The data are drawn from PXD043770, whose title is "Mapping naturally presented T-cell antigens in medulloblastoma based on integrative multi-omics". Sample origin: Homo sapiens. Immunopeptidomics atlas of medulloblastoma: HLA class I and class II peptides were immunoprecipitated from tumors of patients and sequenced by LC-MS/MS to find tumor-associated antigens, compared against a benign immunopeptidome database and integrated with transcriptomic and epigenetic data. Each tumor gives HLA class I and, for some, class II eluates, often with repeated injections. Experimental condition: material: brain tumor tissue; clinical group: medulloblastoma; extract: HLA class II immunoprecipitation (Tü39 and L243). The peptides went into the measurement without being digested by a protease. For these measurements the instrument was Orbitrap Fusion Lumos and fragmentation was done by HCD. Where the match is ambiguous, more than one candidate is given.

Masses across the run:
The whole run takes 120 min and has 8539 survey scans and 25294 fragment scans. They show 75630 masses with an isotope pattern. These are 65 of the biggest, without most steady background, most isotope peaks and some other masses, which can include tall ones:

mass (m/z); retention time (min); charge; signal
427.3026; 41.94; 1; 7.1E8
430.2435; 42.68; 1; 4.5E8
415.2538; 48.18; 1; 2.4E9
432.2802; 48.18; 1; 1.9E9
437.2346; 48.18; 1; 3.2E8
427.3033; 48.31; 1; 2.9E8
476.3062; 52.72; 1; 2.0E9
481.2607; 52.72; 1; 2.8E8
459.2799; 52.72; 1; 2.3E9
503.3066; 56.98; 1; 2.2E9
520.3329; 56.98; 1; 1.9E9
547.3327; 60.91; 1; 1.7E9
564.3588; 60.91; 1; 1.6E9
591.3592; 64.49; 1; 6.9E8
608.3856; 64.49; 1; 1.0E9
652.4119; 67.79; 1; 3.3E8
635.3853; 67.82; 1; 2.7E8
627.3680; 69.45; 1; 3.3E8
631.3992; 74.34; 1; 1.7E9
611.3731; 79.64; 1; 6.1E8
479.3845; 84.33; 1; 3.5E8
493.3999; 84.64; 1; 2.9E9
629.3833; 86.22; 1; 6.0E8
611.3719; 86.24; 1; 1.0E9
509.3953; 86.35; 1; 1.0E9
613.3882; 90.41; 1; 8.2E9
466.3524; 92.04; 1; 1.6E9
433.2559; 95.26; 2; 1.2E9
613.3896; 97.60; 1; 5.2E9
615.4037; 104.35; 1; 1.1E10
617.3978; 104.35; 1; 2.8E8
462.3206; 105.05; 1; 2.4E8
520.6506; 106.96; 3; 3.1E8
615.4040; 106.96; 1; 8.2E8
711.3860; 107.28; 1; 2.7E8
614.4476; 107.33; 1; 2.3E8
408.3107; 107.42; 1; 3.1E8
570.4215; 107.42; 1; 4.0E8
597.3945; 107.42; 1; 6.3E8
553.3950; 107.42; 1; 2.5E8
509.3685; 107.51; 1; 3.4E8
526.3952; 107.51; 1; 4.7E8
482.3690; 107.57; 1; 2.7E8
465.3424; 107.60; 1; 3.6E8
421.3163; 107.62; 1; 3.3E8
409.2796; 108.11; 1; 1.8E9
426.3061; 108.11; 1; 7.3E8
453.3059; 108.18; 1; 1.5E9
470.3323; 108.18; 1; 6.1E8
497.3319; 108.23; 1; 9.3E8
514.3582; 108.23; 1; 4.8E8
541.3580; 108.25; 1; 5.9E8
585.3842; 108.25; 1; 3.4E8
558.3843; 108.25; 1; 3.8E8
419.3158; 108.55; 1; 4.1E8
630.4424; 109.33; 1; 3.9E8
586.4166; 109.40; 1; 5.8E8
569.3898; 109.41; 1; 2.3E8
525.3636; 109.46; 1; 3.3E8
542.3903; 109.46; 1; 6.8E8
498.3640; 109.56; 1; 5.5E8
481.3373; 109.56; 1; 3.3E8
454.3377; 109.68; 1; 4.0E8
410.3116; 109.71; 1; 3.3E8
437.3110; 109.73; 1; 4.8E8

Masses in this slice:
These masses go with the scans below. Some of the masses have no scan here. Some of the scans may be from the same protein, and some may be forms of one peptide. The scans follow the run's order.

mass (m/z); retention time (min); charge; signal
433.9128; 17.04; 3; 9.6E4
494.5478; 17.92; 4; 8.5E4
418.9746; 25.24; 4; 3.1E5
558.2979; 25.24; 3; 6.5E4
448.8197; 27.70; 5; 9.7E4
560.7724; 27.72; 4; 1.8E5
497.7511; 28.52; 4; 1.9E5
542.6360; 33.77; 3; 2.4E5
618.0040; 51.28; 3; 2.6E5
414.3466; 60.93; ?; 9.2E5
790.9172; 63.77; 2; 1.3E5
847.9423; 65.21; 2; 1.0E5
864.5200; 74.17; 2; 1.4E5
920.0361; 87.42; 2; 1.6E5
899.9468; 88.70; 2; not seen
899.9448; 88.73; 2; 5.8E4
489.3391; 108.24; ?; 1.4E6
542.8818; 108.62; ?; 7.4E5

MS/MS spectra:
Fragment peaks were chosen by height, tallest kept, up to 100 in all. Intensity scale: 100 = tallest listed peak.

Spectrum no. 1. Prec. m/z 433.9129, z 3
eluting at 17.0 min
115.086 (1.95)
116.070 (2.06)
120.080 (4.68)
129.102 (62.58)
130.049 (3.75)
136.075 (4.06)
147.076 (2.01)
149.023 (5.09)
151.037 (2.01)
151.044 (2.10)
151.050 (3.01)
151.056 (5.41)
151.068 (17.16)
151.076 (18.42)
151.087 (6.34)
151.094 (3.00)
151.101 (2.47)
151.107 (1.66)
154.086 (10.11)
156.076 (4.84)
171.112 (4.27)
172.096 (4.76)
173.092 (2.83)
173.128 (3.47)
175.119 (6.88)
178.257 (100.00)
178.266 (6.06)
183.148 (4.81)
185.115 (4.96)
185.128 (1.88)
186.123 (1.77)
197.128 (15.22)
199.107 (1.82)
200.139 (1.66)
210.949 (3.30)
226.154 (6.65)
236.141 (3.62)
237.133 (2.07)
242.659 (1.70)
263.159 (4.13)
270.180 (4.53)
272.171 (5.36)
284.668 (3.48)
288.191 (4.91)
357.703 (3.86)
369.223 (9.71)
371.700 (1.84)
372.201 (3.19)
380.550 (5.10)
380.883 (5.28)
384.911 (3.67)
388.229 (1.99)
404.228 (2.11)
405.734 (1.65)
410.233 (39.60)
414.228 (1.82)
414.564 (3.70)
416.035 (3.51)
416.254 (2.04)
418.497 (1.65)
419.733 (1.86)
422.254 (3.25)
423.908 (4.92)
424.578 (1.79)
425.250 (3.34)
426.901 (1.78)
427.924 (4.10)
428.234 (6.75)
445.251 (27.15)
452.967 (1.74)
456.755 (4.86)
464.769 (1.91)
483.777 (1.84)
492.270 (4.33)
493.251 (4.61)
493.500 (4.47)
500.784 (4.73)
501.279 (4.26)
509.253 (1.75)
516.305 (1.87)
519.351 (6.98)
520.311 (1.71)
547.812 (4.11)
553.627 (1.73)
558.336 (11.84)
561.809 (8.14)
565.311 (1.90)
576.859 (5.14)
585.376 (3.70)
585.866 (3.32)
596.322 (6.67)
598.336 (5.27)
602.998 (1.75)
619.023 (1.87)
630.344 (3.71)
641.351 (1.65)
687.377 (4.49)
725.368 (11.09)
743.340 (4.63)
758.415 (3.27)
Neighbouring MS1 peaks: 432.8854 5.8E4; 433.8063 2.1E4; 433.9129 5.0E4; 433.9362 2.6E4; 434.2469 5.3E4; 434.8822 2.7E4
Matches:
1. SARRAAELGARAA, 0.99
Ions assigned:
m/z 236.141: b4^2
m/z 371.700: b7^2
m/z 388.229: y4
m/z 419.733: b8-NH3^2
m/z 428.234: p-NH3^3
m/z 445.251: y5
m/z 456.755: b9^2
m/z 492.270: b10^2
m/z 558.336: y6
m/z 561.809: b11-NH3^2
m/z 596.322: b6-NH3
m/z 598.336: y12-NH3^2
m/z 687.377: y7
m/z 725.368: b7-NH3
m/z 758.415: y8

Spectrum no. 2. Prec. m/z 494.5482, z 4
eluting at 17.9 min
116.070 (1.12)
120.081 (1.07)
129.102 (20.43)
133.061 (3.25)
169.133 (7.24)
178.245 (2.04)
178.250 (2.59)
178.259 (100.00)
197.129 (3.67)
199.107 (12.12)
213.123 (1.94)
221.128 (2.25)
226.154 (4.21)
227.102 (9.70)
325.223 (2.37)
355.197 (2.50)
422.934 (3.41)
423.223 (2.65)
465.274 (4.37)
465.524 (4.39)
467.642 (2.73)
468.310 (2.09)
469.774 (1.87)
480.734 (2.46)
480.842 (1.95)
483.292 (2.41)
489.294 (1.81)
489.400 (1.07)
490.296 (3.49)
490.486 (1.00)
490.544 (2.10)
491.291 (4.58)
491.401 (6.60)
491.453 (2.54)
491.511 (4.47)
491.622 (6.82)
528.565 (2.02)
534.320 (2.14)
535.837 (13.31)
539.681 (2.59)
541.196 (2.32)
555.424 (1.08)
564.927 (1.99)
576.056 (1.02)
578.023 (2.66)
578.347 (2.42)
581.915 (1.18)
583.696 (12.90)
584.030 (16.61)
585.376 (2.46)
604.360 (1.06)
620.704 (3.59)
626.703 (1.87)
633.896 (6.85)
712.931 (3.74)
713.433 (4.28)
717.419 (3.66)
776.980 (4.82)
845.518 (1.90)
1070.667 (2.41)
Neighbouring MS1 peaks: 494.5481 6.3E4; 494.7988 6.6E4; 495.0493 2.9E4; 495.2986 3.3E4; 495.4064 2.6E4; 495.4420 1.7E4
Matches:
1. PEPVKSAPVPKKGSKKAIN, 0.99
Ions assigned:
m/z 133.061: y1
m/z 199.107: a2
m/z 227.102: b2
m/z 325.223: int(PVK)
m/z 355.197: b7^2
m/z 422.934: y12^3
m/z 423.223: b4
m/z 483.292: int(PVKSA)
m/z 490.296: p-NH3^4
m/z 490.544: p-NH3^4 M+1
m/z 535.837: y10^2
m/z 583.696: y17^3
m/z 584.030: y17^3 M+1
m/z 585.376: y11^2
m/z 626.703: y18^3
m/z 633.896: y12^2
m/z 712.931: y14^2
m/z 713.433: y14^2 M+1
m/z 717.419: y7
m/z 776.980: y15^2
m/z 845.518: y8
m/z 1070.667: y10

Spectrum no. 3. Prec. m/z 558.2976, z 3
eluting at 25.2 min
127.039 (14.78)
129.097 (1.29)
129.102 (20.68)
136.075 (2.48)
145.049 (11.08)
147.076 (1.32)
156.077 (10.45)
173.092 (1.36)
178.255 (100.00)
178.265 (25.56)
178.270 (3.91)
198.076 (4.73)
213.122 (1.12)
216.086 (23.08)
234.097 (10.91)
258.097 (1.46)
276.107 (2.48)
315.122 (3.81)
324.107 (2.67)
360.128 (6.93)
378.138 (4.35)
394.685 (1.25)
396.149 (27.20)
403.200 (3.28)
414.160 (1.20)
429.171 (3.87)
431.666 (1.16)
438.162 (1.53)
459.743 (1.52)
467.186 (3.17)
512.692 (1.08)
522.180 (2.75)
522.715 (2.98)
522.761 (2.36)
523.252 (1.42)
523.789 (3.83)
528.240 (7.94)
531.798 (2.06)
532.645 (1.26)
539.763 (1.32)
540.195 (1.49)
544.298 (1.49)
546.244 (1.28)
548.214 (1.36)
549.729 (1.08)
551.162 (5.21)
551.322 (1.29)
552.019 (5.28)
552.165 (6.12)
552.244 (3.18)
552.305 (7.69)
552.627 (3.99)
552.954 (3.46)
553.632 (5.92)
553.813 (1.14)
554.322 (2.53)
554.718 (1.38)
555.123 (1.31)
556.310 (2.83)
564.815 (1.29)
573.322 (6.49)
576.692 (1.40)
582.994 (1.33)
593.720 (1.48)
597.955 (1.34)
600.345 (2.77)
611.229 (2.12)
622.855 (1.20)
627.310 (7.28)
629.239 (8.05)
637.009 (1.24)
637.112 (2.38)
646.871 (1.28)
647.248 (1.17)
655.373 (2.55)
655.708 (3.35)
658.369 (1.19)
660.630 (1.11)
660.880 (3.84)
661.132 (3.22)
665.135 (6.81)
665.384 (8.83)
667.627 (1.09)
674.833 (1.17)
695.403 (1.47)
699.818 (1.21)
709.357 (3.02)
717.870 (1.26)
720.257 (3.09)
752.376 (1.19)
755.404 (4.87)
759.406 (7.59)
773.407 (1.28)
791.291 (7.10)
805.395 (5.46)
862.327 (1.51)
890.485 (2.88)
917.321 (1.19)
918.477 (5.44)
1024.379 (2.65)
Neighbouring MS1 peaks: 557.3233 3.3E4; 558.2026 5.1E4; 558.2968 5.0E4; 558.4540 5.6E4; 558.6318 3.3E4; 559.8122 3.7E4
Matches:
1. KRDNYQIKVVASDH, 0.99
Ions assigned:
m/z 136.075: imm. Y
m/z 156.077: y1
m/z 394.685: b6-NH3^2
m/z 403.200: b6^2
m/z 429.171: y4
m/z 459.743: b7^2
m/z 523.789: b8^2
m/z 528.240: y5
m/z 552.627: p-NH3^3
m/z 564.815: b9-NH3^2
m/z 573.322: b9^2
m/z 622.855: b10^2
m/z 627.310: y6
m/z 658.369: b11^2
m/z 755.404: y7
m/z 759.406: b13^2
m/z 805.395: b6
m/z 890.485: a7
m/z 918.477: b7

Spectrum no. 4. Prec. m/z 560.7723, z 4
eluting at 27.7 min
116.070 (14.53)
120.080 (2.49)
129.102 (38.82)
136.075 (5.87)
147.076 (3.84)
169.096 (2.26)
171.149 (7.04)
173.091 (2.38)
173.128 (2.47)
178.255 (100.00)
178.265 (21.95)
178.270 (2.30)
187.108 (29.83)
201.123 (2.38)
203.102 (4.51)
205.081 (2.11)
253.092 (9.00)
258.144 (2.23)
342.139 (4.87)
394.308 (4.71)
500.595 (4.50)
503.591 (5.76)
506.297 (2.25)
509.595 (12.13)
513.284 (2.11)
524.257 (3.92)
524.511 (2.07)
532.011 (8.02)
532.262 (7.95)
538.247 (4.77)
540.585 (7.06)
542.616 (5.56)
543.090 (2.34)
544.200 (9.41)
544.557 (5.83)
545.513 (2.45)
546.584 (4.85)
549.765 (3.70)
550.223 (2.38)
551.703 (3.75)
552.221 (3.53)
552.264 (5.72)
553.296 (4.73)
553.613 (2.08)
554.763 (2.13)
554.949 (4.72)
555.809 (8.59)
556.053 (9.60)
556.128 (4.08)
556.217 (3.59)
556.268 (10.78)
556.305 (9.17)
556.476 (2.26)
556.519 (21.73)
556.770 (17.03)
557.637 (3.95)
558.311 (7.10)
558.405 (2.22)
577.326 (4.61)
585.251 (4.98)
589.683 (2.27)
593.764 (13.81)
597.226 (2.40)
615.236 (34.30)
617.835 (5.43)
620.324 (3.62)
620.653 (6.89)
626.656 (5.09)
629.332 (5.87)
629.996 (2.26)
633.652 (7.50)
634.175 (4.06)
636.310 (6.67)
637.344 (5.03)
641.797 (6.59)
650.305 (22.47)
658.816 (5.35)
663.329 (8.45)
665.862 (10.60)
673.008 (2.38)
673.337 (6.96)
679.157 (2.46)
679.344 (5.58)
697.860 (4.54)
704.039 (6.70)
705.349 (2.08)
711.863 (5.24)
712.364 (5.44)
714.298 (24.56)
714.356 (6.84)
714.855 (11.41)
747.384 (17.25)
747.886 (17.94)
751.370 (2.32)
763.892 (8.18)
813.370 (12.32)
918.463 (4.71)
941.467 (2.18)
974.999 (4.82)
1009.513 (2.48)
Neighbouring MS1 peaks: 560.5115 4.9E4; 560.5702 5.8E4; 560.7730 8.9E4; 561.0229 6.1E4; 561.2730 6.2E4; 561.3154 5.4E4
Matches:
1. DHEKRDNYQIKVVASDHGE, 0.99
Ions assigned:
m/z 136.075: imm. Y
m/z 205.081: y2
m/z 253.092: b2
m/z 258.144: int(VAS)
m/z 342.139: y3
m/z 509.595: b12^3
m/z 532.011: y18^4
m/z 532.262: y18^4 M+1
m/z 542.616: b13^3
m/z 544.200: y5
m/z 556.268: p-H2O^4
m/z 556.519: p-NH3^4
m/z 556.770: p-NH3^4 M+1
m/z 585.251: b9-NH3^2
m/z 593.764: b9^2
m/z 597.226: y6-H2O
m/z 615.236: y6
m/z 620.324: y16^3
m/z 620.653: y16^3 M+1
m/z 633.652: b16^3
m/z 641.797: b10-NH3^2
m/z 650.305: b10^2
m/z 663.329: y17^3
m/z 673.337: y12^2
m/z 679.344: b17^3
m/z 705.349: b11-H2O^2
m/z 714.298: y7
m/z 714.356: b11^2
m/z 714.855: b11^2 M+1
m/z 763.892: b12^2
m/z 813.370: y8
m/z 941.467: y9

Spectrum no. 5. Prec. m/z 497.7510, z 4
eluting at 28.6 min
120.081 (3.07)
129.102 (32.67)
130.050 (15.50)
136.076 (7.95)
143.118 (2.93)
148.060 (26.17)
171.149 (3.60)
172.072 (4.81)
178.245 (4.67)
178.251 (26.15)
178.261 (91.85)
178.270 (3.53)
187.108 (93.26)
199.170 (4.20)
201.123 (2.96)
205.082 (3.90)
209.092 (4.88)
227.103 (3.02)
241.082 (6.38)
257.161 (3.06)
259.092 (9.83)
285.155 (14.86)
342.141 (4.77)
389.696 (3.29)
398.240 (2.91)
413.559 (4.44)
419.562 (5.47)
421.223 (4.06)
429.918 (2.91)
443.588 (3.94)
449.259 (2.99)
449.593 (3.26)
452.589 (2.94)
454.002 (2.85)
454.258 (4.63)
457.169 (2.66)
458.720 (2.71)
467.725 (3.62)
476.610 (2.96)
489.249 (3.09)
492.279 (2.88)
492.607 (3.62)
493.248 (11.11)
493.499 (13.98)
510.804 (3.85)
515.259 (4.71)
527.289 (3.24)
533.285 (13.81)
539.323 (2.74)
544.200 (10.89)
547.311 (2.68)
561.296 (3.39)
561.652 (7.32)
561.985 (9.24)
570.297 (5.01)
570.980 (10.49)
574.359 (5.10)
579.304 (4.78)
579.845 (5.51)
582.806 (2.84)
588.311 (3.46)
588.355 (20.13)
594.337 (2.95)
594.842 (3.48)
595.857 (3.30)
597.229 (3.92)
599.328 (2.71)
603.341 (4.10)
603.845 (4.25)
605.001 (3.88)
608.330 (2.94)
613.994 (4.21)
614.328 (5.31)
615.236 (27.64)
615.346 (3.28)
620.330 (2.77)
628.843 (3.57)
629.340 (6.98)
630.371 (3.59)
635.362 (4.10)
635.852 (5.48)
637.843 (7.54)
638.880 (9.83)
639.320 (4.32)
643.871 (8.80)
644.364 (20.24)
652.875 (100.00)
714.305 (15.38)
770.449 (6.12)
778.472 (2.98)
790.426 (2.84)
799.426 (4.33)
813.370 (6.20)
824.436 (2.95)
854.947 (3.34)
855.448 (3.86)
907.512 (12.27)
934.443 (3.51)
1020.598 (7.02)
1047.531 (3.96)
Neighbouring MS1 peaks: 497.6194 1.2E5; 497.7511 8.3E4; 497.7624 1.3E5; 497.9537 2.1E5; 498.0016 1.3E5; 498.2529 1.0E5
Relative to scan 4, this peptide measures about 252.09 Da lighter. Shared peaks include scan 4's y2, y3, y5, y6, y7 and y8. Shifted by that mass, divided by the ion's charge: scan 4's b9^2 to 467.725 (b7^2 here), b11^2 to 588.311 (b9^2 here), b12^2 to 637.843 (b10^2 here).
Matches:
1. EKRDNYQIKVVASDHGE, 0.98
Ions assigned:
m/z 130.050: y1-H2O
m/z 136.076: imm. Y
m/z 148.060: y1
m/z 205.082: y2
m/z 342.141: y3
m/z 457.169: y4
m/z 458.720: b7-H2O^2
m/z 467.725: b7^2
m/z 493.248: p-H2O^4
m/z 493.499: p-NH3^4
m/z 515.259: b8-H2O^2
m/z 544.200: y5
m/z 579.304: b9-H2O^2
m/z 582.806: y11-H2O^2
m/z 588.311: b9^2
m/z 597.229: y6-H2O
m/z 615.236: y6
m/z 628.843: b10-H2O^2
m/z 629.340: b10-NH3^2
m/z 637.843: b10^2
m/z 714.305: y7
m/z 813.370: y8
m/z 934.443: b7
m/z 1047.531: b8

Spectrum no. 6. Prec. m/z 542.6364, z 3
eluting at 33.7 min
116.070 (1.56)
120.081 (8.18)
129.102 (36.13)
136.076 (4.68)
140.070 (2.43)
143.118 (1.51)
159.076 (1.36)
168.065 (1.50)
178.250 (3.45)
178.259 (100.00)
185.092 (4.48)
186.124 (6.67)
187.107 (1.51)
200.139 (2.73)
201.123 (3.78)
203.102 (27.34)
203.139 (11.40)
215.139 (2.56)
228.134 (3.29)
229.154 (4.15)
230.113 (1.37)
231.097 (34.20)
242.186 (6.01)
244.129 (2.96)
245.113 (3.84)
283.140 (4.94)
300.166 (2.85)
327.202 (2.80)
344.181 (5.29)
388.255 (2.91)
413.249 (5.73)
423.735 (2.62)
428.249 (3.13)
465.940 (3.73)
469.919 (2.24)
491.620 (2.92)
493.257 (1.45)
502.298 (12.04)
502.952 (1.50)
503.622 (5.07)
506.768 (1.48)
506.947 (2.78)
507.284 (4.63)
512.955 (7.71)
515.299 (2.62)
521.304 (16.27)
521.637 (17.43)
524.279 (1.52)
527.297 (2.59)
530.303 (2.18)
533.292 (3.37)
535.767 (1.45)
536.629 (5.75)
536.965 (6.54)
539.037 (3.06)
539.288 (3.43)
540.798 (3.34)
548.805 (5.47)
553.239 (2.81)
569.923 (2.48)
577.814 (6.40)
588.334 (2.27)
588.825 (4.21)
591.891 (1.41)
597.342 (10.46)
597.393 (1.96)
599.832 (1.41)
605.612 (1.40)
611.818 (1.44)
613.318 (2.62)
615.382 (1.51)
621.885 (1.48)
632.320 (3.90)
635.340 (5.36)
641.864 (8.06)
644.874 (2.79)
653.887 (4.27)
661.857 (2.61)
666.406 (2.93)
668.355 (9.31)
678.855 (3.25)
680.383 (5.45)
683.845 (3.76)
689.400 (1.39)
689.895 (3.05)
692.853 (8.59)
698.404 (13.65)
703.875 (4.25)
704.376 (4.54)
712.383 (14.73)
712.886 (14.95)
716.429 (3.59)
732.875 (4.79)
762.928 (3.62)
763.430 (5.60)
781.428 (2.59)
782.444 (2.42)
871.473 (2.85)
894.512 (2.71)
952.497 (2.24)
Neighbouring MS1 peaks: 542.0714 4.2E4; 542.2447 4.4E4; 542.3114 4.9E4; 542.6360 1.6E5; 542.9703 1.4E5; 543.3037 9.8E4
Matches:
1. TELKYKM[Oxidation]TINGKIA, 0.99
Ions assigned:
m/z 136.076: imm. Y
m/z 203.102: a2
m/z 203.139: y2
m/z 231.097: b2
m/z 300.166: int(NGK)
m/z 344.181: b3
m/z 388.255: y4
m/z 413.249: int(INGK)
m/z 465.940: y12^3
m/z 502.298: y5
m/z 521.304: p-CH4SO^3
m/z 521.637: p-CH4SO^3 M+1
m/z 536.629: p-H2O^3
m/z 536.965: p-NH3^3
m/z 577.814: y10^2
m/z 615.382: y6
m/z 635.340: b5
m/z 641.864: y11^2
m/z 666.406: y12-CH4SO^2
m/z 689.400: y12-H2O^2
m/z 689.895: y12-NH3^2
m/z 698.404: y12^2
m/z 703.875: b12-NH3^2
m/z 704.376: b12-NH3^2 M+1
m/z 712.383: b12^2
m/z 712.886: b12^2 M+1
m/z 716.429: y7
m/z 762.928: y13^2
m/z 763.430: b6

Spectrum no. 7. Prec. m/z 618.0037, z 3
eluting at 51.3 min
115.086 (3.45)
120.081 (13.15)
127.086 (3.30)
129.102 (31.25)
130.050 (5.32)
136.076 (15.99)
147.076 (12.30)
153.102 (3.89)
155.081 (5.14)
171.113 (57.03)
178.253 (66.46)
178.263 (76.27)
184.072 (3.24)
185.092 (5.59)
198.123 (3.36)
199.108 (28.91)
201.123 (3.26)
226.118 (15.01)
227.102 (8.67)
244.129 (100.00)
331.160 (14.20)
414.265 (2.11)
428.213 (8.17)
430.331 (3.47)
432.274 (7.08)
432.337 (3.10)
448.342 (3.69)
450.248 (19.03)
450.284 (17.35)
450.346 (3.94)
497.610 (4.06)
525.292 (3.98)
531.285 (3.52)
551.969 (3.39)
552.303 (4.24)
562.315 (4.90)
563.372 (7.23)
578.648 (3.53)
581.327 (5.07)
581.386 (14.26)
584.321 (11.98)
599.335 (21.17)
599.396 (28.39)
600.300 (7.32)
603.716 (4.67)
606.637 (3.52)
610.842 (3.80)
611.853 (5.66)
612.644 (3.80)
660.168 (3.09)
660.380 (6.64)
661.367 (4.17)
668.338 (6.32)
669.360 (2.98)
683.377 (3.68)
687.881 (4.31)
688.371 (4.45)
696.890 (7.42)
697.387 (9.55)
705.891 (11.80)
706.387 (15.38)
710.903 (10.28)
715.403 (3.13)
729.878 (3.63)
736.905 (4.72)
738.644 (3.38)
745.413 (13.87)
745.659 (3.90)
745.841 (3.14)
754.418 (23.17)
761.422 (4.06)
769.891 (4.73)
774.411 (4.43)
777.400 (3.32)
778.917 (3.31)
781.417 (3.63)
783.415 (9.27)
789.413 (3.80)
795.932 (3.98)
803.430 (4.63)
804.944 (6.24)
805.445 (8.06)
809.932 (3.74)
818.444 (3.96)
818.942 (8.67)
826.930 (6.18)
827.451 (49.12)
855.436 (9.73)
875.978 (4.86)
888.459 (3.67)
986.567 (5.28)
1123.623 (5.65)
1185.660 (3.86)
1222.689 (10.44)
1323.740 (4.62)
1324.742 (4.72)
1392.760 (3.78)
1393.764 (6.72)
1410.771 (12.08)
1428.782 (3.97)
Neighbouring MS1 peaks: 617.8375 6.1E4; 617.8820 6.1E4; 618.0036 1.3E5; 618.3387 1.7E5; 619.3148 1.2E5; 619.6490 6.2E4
Matches:
1. TPPQFSSVKVIHVTSPQ, 0.99
Ions assigned:
m/z 120.081: imm. F
m/z 130.050: y1-NH3
m/z 147.076: y1
m/z 171.113: a2
m/z 199.108: b2
m/z 226.118: y2-H2O
m/z 227.102: y2-NH3
m/z 244.129: y2
m/z 331.160: y3
m/z 531.285: y5
m/z 551.969: y15^3
m/z 552.303: y15^3 M+1
m/z 584.321: b11-NH3^2
m/z 661.367: b12^2
m/z 668.338: y6
m/z 705.891: y13-H2O^2
m/z 706.387: y13-NH3^2
m/z 710.903: b13^2
m/z 761.422: b14^2
m/z 778.917: y14^2
m/z 781.417: y7
m/z 795.932: b15-H2O^2
m/z 804.944: b15^2
m/z 805.445: b15^2 M+1
m/z 818.444: y15-H2O^2
m/z 818.942: y15-NH3^2
m/z 827.451: y15^2
m/z 875.978: y16^2
m/z 1410.771: y13-H2O
m/z 1428.782: y13

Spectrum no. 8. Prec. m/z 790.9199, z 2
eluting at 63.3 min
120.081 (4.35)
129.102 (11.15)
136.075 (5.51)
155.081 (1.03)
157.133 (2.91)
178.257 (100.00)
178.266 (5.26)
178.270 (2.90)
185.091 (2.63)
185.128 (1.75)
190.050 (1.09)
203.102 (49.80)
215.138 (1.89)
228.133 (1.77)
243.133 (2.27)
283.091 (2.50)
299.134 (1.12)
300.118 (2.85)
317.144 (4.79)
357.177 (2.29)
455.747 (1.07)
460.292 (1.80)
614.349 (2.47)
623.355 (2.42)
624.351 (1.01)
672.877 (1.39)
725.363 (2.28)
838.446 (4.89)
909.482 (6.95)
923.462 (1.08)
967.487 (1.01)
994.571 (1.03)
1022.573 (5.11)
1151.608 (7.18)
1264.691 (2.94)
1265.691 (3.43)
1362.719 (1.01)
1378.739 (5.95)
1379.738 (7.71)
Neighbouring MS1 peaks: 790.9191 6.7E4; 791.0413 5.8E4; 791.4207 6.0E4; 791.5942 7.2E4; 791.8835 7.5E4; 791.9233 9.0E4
Matches:
1. AIKFYSQAIELNPS, 0.99
Ions assigned:
m/z 120.081: imm. F
m/z 136.075: imm. Y
m/z 157.133: a2
m/z 185.091: y2-H2O
m/z 185.128: b2
m/z 203.102: y2
m/z 215.138: int(IE-CO)
m/z 228.133: int(LN)
m/z 243.133: int(IE)
m/z 299.134: y3-H2O
m/z 300.118: y3-NH3
m/z 317.144: y3
m/z 357.177: int(ELN)
m/z 460.292: b4
m/z 623.355: b5
m/z 838.446: b7
m/z 909.482: b8
m/z 994.571: a9
m/z 1022.573: b9
m/z 1151.608: b10
m/z 1264.691: b11
m/z 1265.691: b11 M+1
m/z 1378.739: b12
m/z 1379.738: b12 M+1

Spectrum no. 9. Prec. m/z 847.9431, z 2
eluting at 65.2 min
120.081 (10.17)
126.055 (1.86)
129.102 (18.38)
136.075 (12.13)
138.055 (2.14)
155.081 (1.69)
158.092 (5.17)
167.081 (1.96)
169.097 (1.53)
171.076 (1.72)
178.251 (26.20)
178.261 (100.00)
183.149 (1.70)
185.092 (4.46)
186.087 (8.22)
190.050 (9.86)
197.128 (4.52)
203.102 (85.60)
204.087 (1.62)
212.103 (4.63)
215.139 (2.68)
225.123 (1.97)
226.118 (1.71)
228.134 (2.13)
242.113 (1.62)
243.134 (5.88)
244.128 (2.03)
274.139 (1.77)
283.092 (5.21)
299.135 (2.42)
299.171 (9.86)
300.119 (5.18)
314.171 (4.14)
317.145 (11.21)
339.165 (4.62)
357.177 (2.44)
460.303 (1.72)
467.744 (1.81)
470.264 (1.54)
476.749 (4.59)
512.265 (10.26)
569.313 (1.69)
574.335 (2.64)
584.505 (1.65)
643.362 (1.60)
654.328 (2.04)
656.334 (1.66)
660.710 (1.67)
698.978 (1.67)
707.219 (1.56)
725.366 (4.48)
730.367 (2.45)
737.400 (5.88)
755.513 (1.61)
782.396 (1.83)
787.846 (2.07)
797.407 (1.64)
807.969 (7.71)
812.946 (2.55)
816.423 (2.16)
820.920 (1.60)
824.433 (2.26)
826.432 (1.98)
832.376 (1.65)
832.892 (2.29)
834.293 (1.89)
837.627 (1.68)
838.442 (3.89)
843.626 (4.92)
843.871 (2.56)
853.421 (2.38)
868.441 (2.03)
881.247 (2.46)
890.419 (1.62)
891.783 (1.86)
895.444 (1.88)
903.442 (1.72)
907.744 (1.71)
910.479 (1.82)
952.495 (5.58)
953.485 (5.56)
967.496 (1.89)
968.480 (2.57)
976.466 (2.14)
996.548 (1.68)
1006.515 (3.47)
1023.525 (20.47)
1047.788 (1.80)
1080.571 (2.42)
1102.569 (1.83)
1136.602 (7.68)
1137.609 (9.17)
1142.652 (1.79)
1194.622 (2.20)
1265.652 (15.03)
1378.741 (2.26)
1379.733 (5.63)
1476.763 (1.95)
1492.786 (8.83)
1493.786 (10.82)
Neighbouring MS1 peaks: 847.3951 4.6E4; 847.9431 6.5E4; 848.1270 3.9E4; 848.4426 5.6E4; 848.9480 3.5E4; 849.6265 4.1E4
Relative to scan 8, this peptide measures about 114.05 Da heavier. Recurring here: scan 8's y2 and y3. Moved by the same mass: that scan's b2 to 299.171 (b3 here), b4 to 574.335 (b5 here), b5 to 737.400 (b6 here), b7 to 952.495 (b8 here), b8 to 1023.525 (b9 here).
Matches:
1. NAIKFYSQAIELNPS, 0.99
Ions assigned:
m/z 120.081: imm. F
m/z 136.075: imm. Y
m/z 158.092: a2
m/z 185.092: y2-H2O
m/z 186.087: b2
m/z 203.102: y2
m/z 212.103: int(NP)
m/z 215.139: int(IE-CO)
m/z 225.123: int(IE-H2O)
m/z 228.134: int(LN)
m/z 243.134: int(IE)
m/z 299.135: y3-H2O
m/z 299.171: b3
m/z 300.119: y3-NH3
m/z 314.171: int(AIE)
m/z 317.145: y3
m/z 339.165: int(ELN-H2O)
m/z 357.177: int(ELN)
m/z 467.744: b8-H2O^2
m/z 470.264: int(IELN)
m/z 476.749: b8^2
m/z 512.265: b9^2
m/z 574.335: b5
m/z 737.400: b6
m/z 782.396: y14-NH3^2
m/z 824.433: b7
m/z 952.495: b8
m/z 1006.515: b9-NH3
m/z 1023.525: b9
m/z 1136.602: b10
m/z 1137.609: b10 M+1
m/z 1265.652: b11
m/z 1378.741: b12
m/z 1492.786: b13
m/z 1493.786: b13 M+1

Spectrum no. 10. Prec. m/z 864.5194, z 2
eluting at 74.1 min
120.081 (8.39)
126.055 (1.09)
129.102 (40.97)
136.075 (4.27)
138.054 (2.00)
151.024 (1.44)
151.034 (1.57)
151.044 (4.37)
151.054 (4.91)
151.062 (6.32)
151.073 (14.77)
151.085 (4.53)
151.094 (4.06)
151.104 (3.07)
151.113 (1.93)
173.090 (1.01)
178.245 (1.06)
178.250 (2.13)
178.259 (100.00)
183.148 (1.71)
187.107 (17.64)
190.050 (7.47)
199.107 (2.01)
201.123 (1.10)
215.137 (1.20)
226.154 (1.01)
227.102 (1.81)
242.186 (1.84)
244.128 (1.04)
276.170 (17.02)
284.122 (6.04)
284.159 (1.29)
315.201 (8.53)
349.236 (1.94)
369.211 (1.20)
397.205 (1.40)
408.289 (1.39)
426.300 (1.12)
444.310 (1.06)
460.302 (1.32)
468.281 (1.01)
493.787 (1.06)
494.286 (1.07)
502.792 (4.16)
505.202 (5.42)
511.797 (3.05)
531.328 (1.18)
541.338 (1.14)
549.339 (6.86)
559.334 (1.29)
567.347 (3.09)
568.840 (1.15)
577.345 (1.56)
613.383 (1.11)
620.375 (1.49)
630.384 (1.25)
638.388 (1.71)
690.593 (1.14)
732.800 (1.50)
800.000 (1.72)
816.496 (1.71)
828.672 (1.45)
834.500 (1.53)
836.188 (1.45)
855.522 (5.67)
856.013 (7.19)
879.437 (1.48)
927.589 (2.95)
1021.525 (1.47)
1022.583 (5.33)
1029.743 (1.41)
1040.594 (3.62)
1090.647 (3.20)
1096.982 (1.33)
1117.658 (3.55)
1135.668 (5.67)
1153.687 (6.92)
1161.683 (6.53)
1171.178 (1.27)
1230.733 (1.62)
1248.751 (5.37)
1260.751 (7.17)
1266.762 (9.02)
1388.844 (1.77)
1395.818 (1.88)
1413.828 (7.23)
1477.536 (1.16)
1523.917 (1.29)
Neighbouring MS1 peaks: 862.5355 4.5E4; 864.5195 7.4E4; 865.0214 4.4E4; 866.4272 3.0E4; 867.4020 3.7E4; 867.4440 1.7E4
Matches:
1. EPIKVATLSTLLFKPA, 0.99
Ions assigned:
m/z 120.081: imm. F
m/z 187.107: y2
m/z 199.107: a2
m/z 227.102: b2
m/z 315.201: y3
m/z 468.281: b4
m/z 511.797: b10-H2O^2
m/z 549.339: b5-H2O
m/z 567.347: b5
m/z 577.345: b11^2
m/z 620.375: b6-H2O
m/z 638.388: b6
m/z 800.000: y15^2
m/z 834.500: b8-H2O
m/z 1022.583: b10-H2O
m/z 1040.594: b10
m/z 1090.647: y10
m/z 1135.668: b11-H2O
m/z 1153.687: b11
m/z 1161.683: y11
m/z 1248.751: b12-H2O
m/z 1260.751: y12
m/z 1266.762: b12
m/z 1388.844: y13
m/z 1395.818: b13-H2O
m/z 1413.828: b13
m/z 1523.917: b14-H2O

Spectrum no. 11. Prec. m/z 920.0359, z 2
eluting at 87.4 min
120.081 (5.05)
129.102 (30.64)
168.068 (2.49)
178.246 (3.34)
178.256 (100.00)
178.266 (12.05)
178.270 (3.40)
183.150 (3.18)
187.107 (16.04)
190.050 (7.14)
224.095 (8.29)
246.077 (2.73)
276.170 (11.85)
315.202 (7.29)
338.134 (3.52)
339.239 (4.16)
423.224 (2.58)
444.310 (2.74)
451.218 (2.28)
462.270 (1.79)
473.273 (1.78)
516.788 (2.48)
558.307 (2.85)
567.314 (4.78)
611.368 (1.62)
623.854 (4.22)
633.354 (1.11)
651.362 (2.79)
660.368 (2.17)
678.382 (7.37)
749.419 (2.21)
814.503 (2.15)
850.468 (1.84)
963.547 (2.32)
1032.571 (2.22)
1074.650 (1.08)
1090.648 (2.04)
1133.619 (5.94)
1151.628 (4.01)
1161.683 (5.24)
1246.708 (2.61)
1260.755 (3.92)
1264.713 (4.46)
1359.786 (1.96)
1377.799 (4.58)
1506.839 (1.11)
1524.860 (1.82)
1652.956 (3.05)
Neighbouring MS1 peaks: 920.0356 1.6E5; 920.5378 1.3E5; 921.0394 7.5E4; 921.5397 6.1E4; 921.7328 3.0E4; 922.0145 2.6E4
Relative to scan 10, this peptide measures about 111.03 Da heavier. Shared peaks include scan 10's y2, y3, y10, y11 and y12. Shifted by that mass: scan 10's b2 to 338.134 (b3 here), b5 to 678.382 (b6 here), b6 to 749.419 (b7 here), b10 to 1151.628 (b11 here), b11 to 1264.713 (b12 here).
Matches:
1. [Gln->pyro-Glu]-QEPIKVATLSTLLFKPA, 0.99
Ions assigned:
m/z 120.081: imm. F
m/z 187.107: y2
m/z 315.202: y3
m/z 338.134: b3
m/z 339.239: int(PIK)
m/z 423.224: a4
m/z 451.218: b4
m/z 462.270: y4
m/z 473.273: b9-H2O^2
m/z 516.788: b10-H2O^2
m/z 567.314: b11-H2O^2
m/z 623.854: b12-H2O^2
m/z 660.368: b6-H2O
m/z 678.382: b6
m/z 749.419: b7
m/z 850.468: b8
m/z 963.547: b9
m/z 1032.571: b10-H2O
m/z 1090.648: y10
m/z 1133.619: b11-H2O
m/z 1151.628: b11
m/z 1161.683: y11
m/z 1246.708: b12-H2O
m/z 1260.755: y12
m/z 1264.713: b12
m/z 1359.786: b13-H2O
m/z 1377.799: b13
m/z 1524.860: b14
m/z 1652.956: b15

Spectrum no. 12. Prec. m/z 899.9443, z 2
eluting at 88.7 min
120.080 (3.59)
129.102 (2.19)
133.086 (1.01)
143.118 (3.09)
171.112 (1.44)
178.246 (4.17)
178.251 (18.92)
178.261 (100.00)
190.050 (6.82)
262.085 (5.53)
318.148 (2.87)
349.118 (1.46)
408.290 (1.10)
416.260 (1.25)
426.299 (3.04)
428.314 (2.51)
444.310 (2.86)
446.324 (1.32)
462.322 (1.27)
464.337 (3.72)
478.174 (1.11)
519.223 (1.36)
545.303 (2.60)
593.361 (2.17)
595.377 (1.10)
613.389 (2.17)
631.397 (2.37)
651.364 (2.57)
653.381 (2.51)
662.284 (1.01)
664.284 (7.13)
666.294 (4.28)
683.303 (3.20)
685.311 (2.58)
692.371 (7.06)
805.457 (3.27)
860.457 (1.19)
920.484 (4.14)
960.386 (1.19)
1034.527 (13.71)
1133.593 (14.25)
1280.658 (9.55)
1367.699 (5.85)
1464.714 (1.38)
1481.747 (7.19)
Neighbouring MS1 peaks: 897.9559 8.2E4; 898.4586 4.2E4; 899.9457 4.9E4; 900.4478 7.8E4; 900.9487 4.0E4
Matches:
1. GIM[Oxidation]NSFVNDIFERIAG, 0.99
Ions assigned:
m/z 120.080: imm. F
m/z 143.118: a2
m/z 171.112: b2
m/z 318.148: b3
m/z 349.118: int(M[Oxidation]NS)
m/z 416.260: y4
m/z 519.223: b5
m/z 545.303: y5
m/z 666.294: b6
m/z 692.371: y6
m/z 805.457: y7
m/z 920.484: y8
m/z 1034.527: y9
m/z 1133.593: y10
m/z 1280.658: y11
m/z 1367.699: y12
m/z 1464.714: y13-NH3
m/z 1481.747: y13

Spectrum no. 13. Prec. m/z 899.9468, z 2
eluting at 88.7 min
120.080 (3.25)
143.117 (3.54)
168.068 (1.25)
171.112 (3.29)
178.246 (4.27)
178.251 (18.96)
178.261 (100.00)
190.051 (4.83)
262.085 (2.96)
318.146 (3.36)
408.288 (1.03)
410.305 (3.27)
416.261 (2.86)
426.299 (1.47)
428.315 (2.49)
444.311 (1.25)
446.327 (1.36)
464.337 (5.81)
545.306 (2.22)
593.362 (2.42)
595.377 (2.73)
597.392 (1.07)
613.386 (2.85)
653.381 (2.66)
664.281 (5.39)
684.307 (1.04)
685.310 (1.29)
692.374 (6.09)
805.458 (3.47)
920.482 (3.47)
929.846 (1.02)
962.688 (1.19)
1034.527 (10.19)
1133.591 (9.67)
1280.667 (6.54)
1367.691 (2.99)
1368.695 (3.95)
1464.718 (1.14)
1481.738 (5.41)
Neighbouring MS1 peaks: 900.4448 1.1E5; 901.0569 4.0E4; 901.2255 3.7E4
The same precursor as scan 12 and at about the same time. Shared peaks include that scan's y6, y7, y8, y9, y10, y11, y12 and y13.
Matches:
1. GIM[Oxidation]NSFVNDIFERIAG, 0.99
Ions assigned:
m/z 120.080: imm. F
m/z 143.117: a2
m/z 171.112: b2
m/z 318.146: b3
m/z 416.261: y4
m/z 545.306: y5
m/z 692.374: y6
m/z 805.458: y7
m/z 920.482: y8
m/z 1034.527: y9
m/z 1133.591: y10
m/z 1280.667: y11
m/z 1367.691: y12
m/z 1368.695: y12 M+1
m/z 1464.718: y13-NH3
m/z 1481.738: y13

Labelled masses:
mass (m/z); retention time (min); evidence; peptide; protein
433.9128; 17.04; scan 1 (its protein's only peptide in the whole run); SARRAAELGARAA; GSR (rests on one peptide)
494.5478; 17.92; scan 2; PEPVKSAPVPKKGSKKAIN; H2BC14
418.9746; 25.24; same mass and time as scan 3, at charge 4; KRDNYQIKVVASDH; FAT1
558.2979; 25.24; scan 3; KRDNYQIKVVASDH; FAT1
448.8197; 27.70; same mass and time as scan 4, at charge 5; DHEKRDNYQIKVVASDHGE; FAT1
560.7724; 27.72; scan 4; DHEKRDNYQIKVVASDHGE; FAT1
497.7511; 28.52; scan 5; EKRDNYQIKVVASDHGE; FAT1
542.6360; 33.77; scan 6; TELKYKM[Oxidation]TINGKIA; ADAM28
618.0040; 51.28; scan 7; TPPQFSSVKVIHVTSPQ; FAT1
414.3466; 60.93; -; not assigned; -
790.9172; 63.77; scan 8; AIKFYSQAIELNPS; PPP5C
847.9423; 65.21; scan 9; NAIKFYSQAIELNPS; PPP5C
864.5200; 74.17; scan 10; EPIKVATLSTLLFKPA; VSIG4
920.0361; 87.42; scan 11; [Gln->pyro-Glu]-QEPIKVATLSTLLFKPA; VSIG4
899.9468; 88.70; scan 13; GIM[Oxidation]NSFVNDIFERIAG; H2BC14 (or a close relative)
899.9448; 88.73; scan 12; GIM[Oxidation]NSFVNDIFERIAG; H2BC14 (or a close relative)
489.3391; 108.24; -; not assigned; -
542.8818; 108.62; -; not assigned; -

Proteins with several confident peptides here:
- Scans 2, 12 and 13: 2 peptides of Histone H2B type 1-M (H2BC14, Q99879). These scans cover residues 2-20 and 61-76 of its 126 residues. 1 of the peptides could also come from a close relative.
- Scans 3, 4, 5 and 7: 4 peptides of Protocadherin Fat 1 (FAT1, Q14517). These scans cover residues 343-359 and 2876-2894 of its 4588 residues.
- Scans 8 and 9: 2 peptides of Serine/threonine-protein phosphatase 5 (PPP5C, P53041). These scans cover residues 46-60 of its 499 residues.
- Scans 10 and 11: 2 peptides of V-set and immunoglobulin domain-containing protein 4 (VSIG4, Q9Y279). These scans cover residues 185-201 of its 399 residues.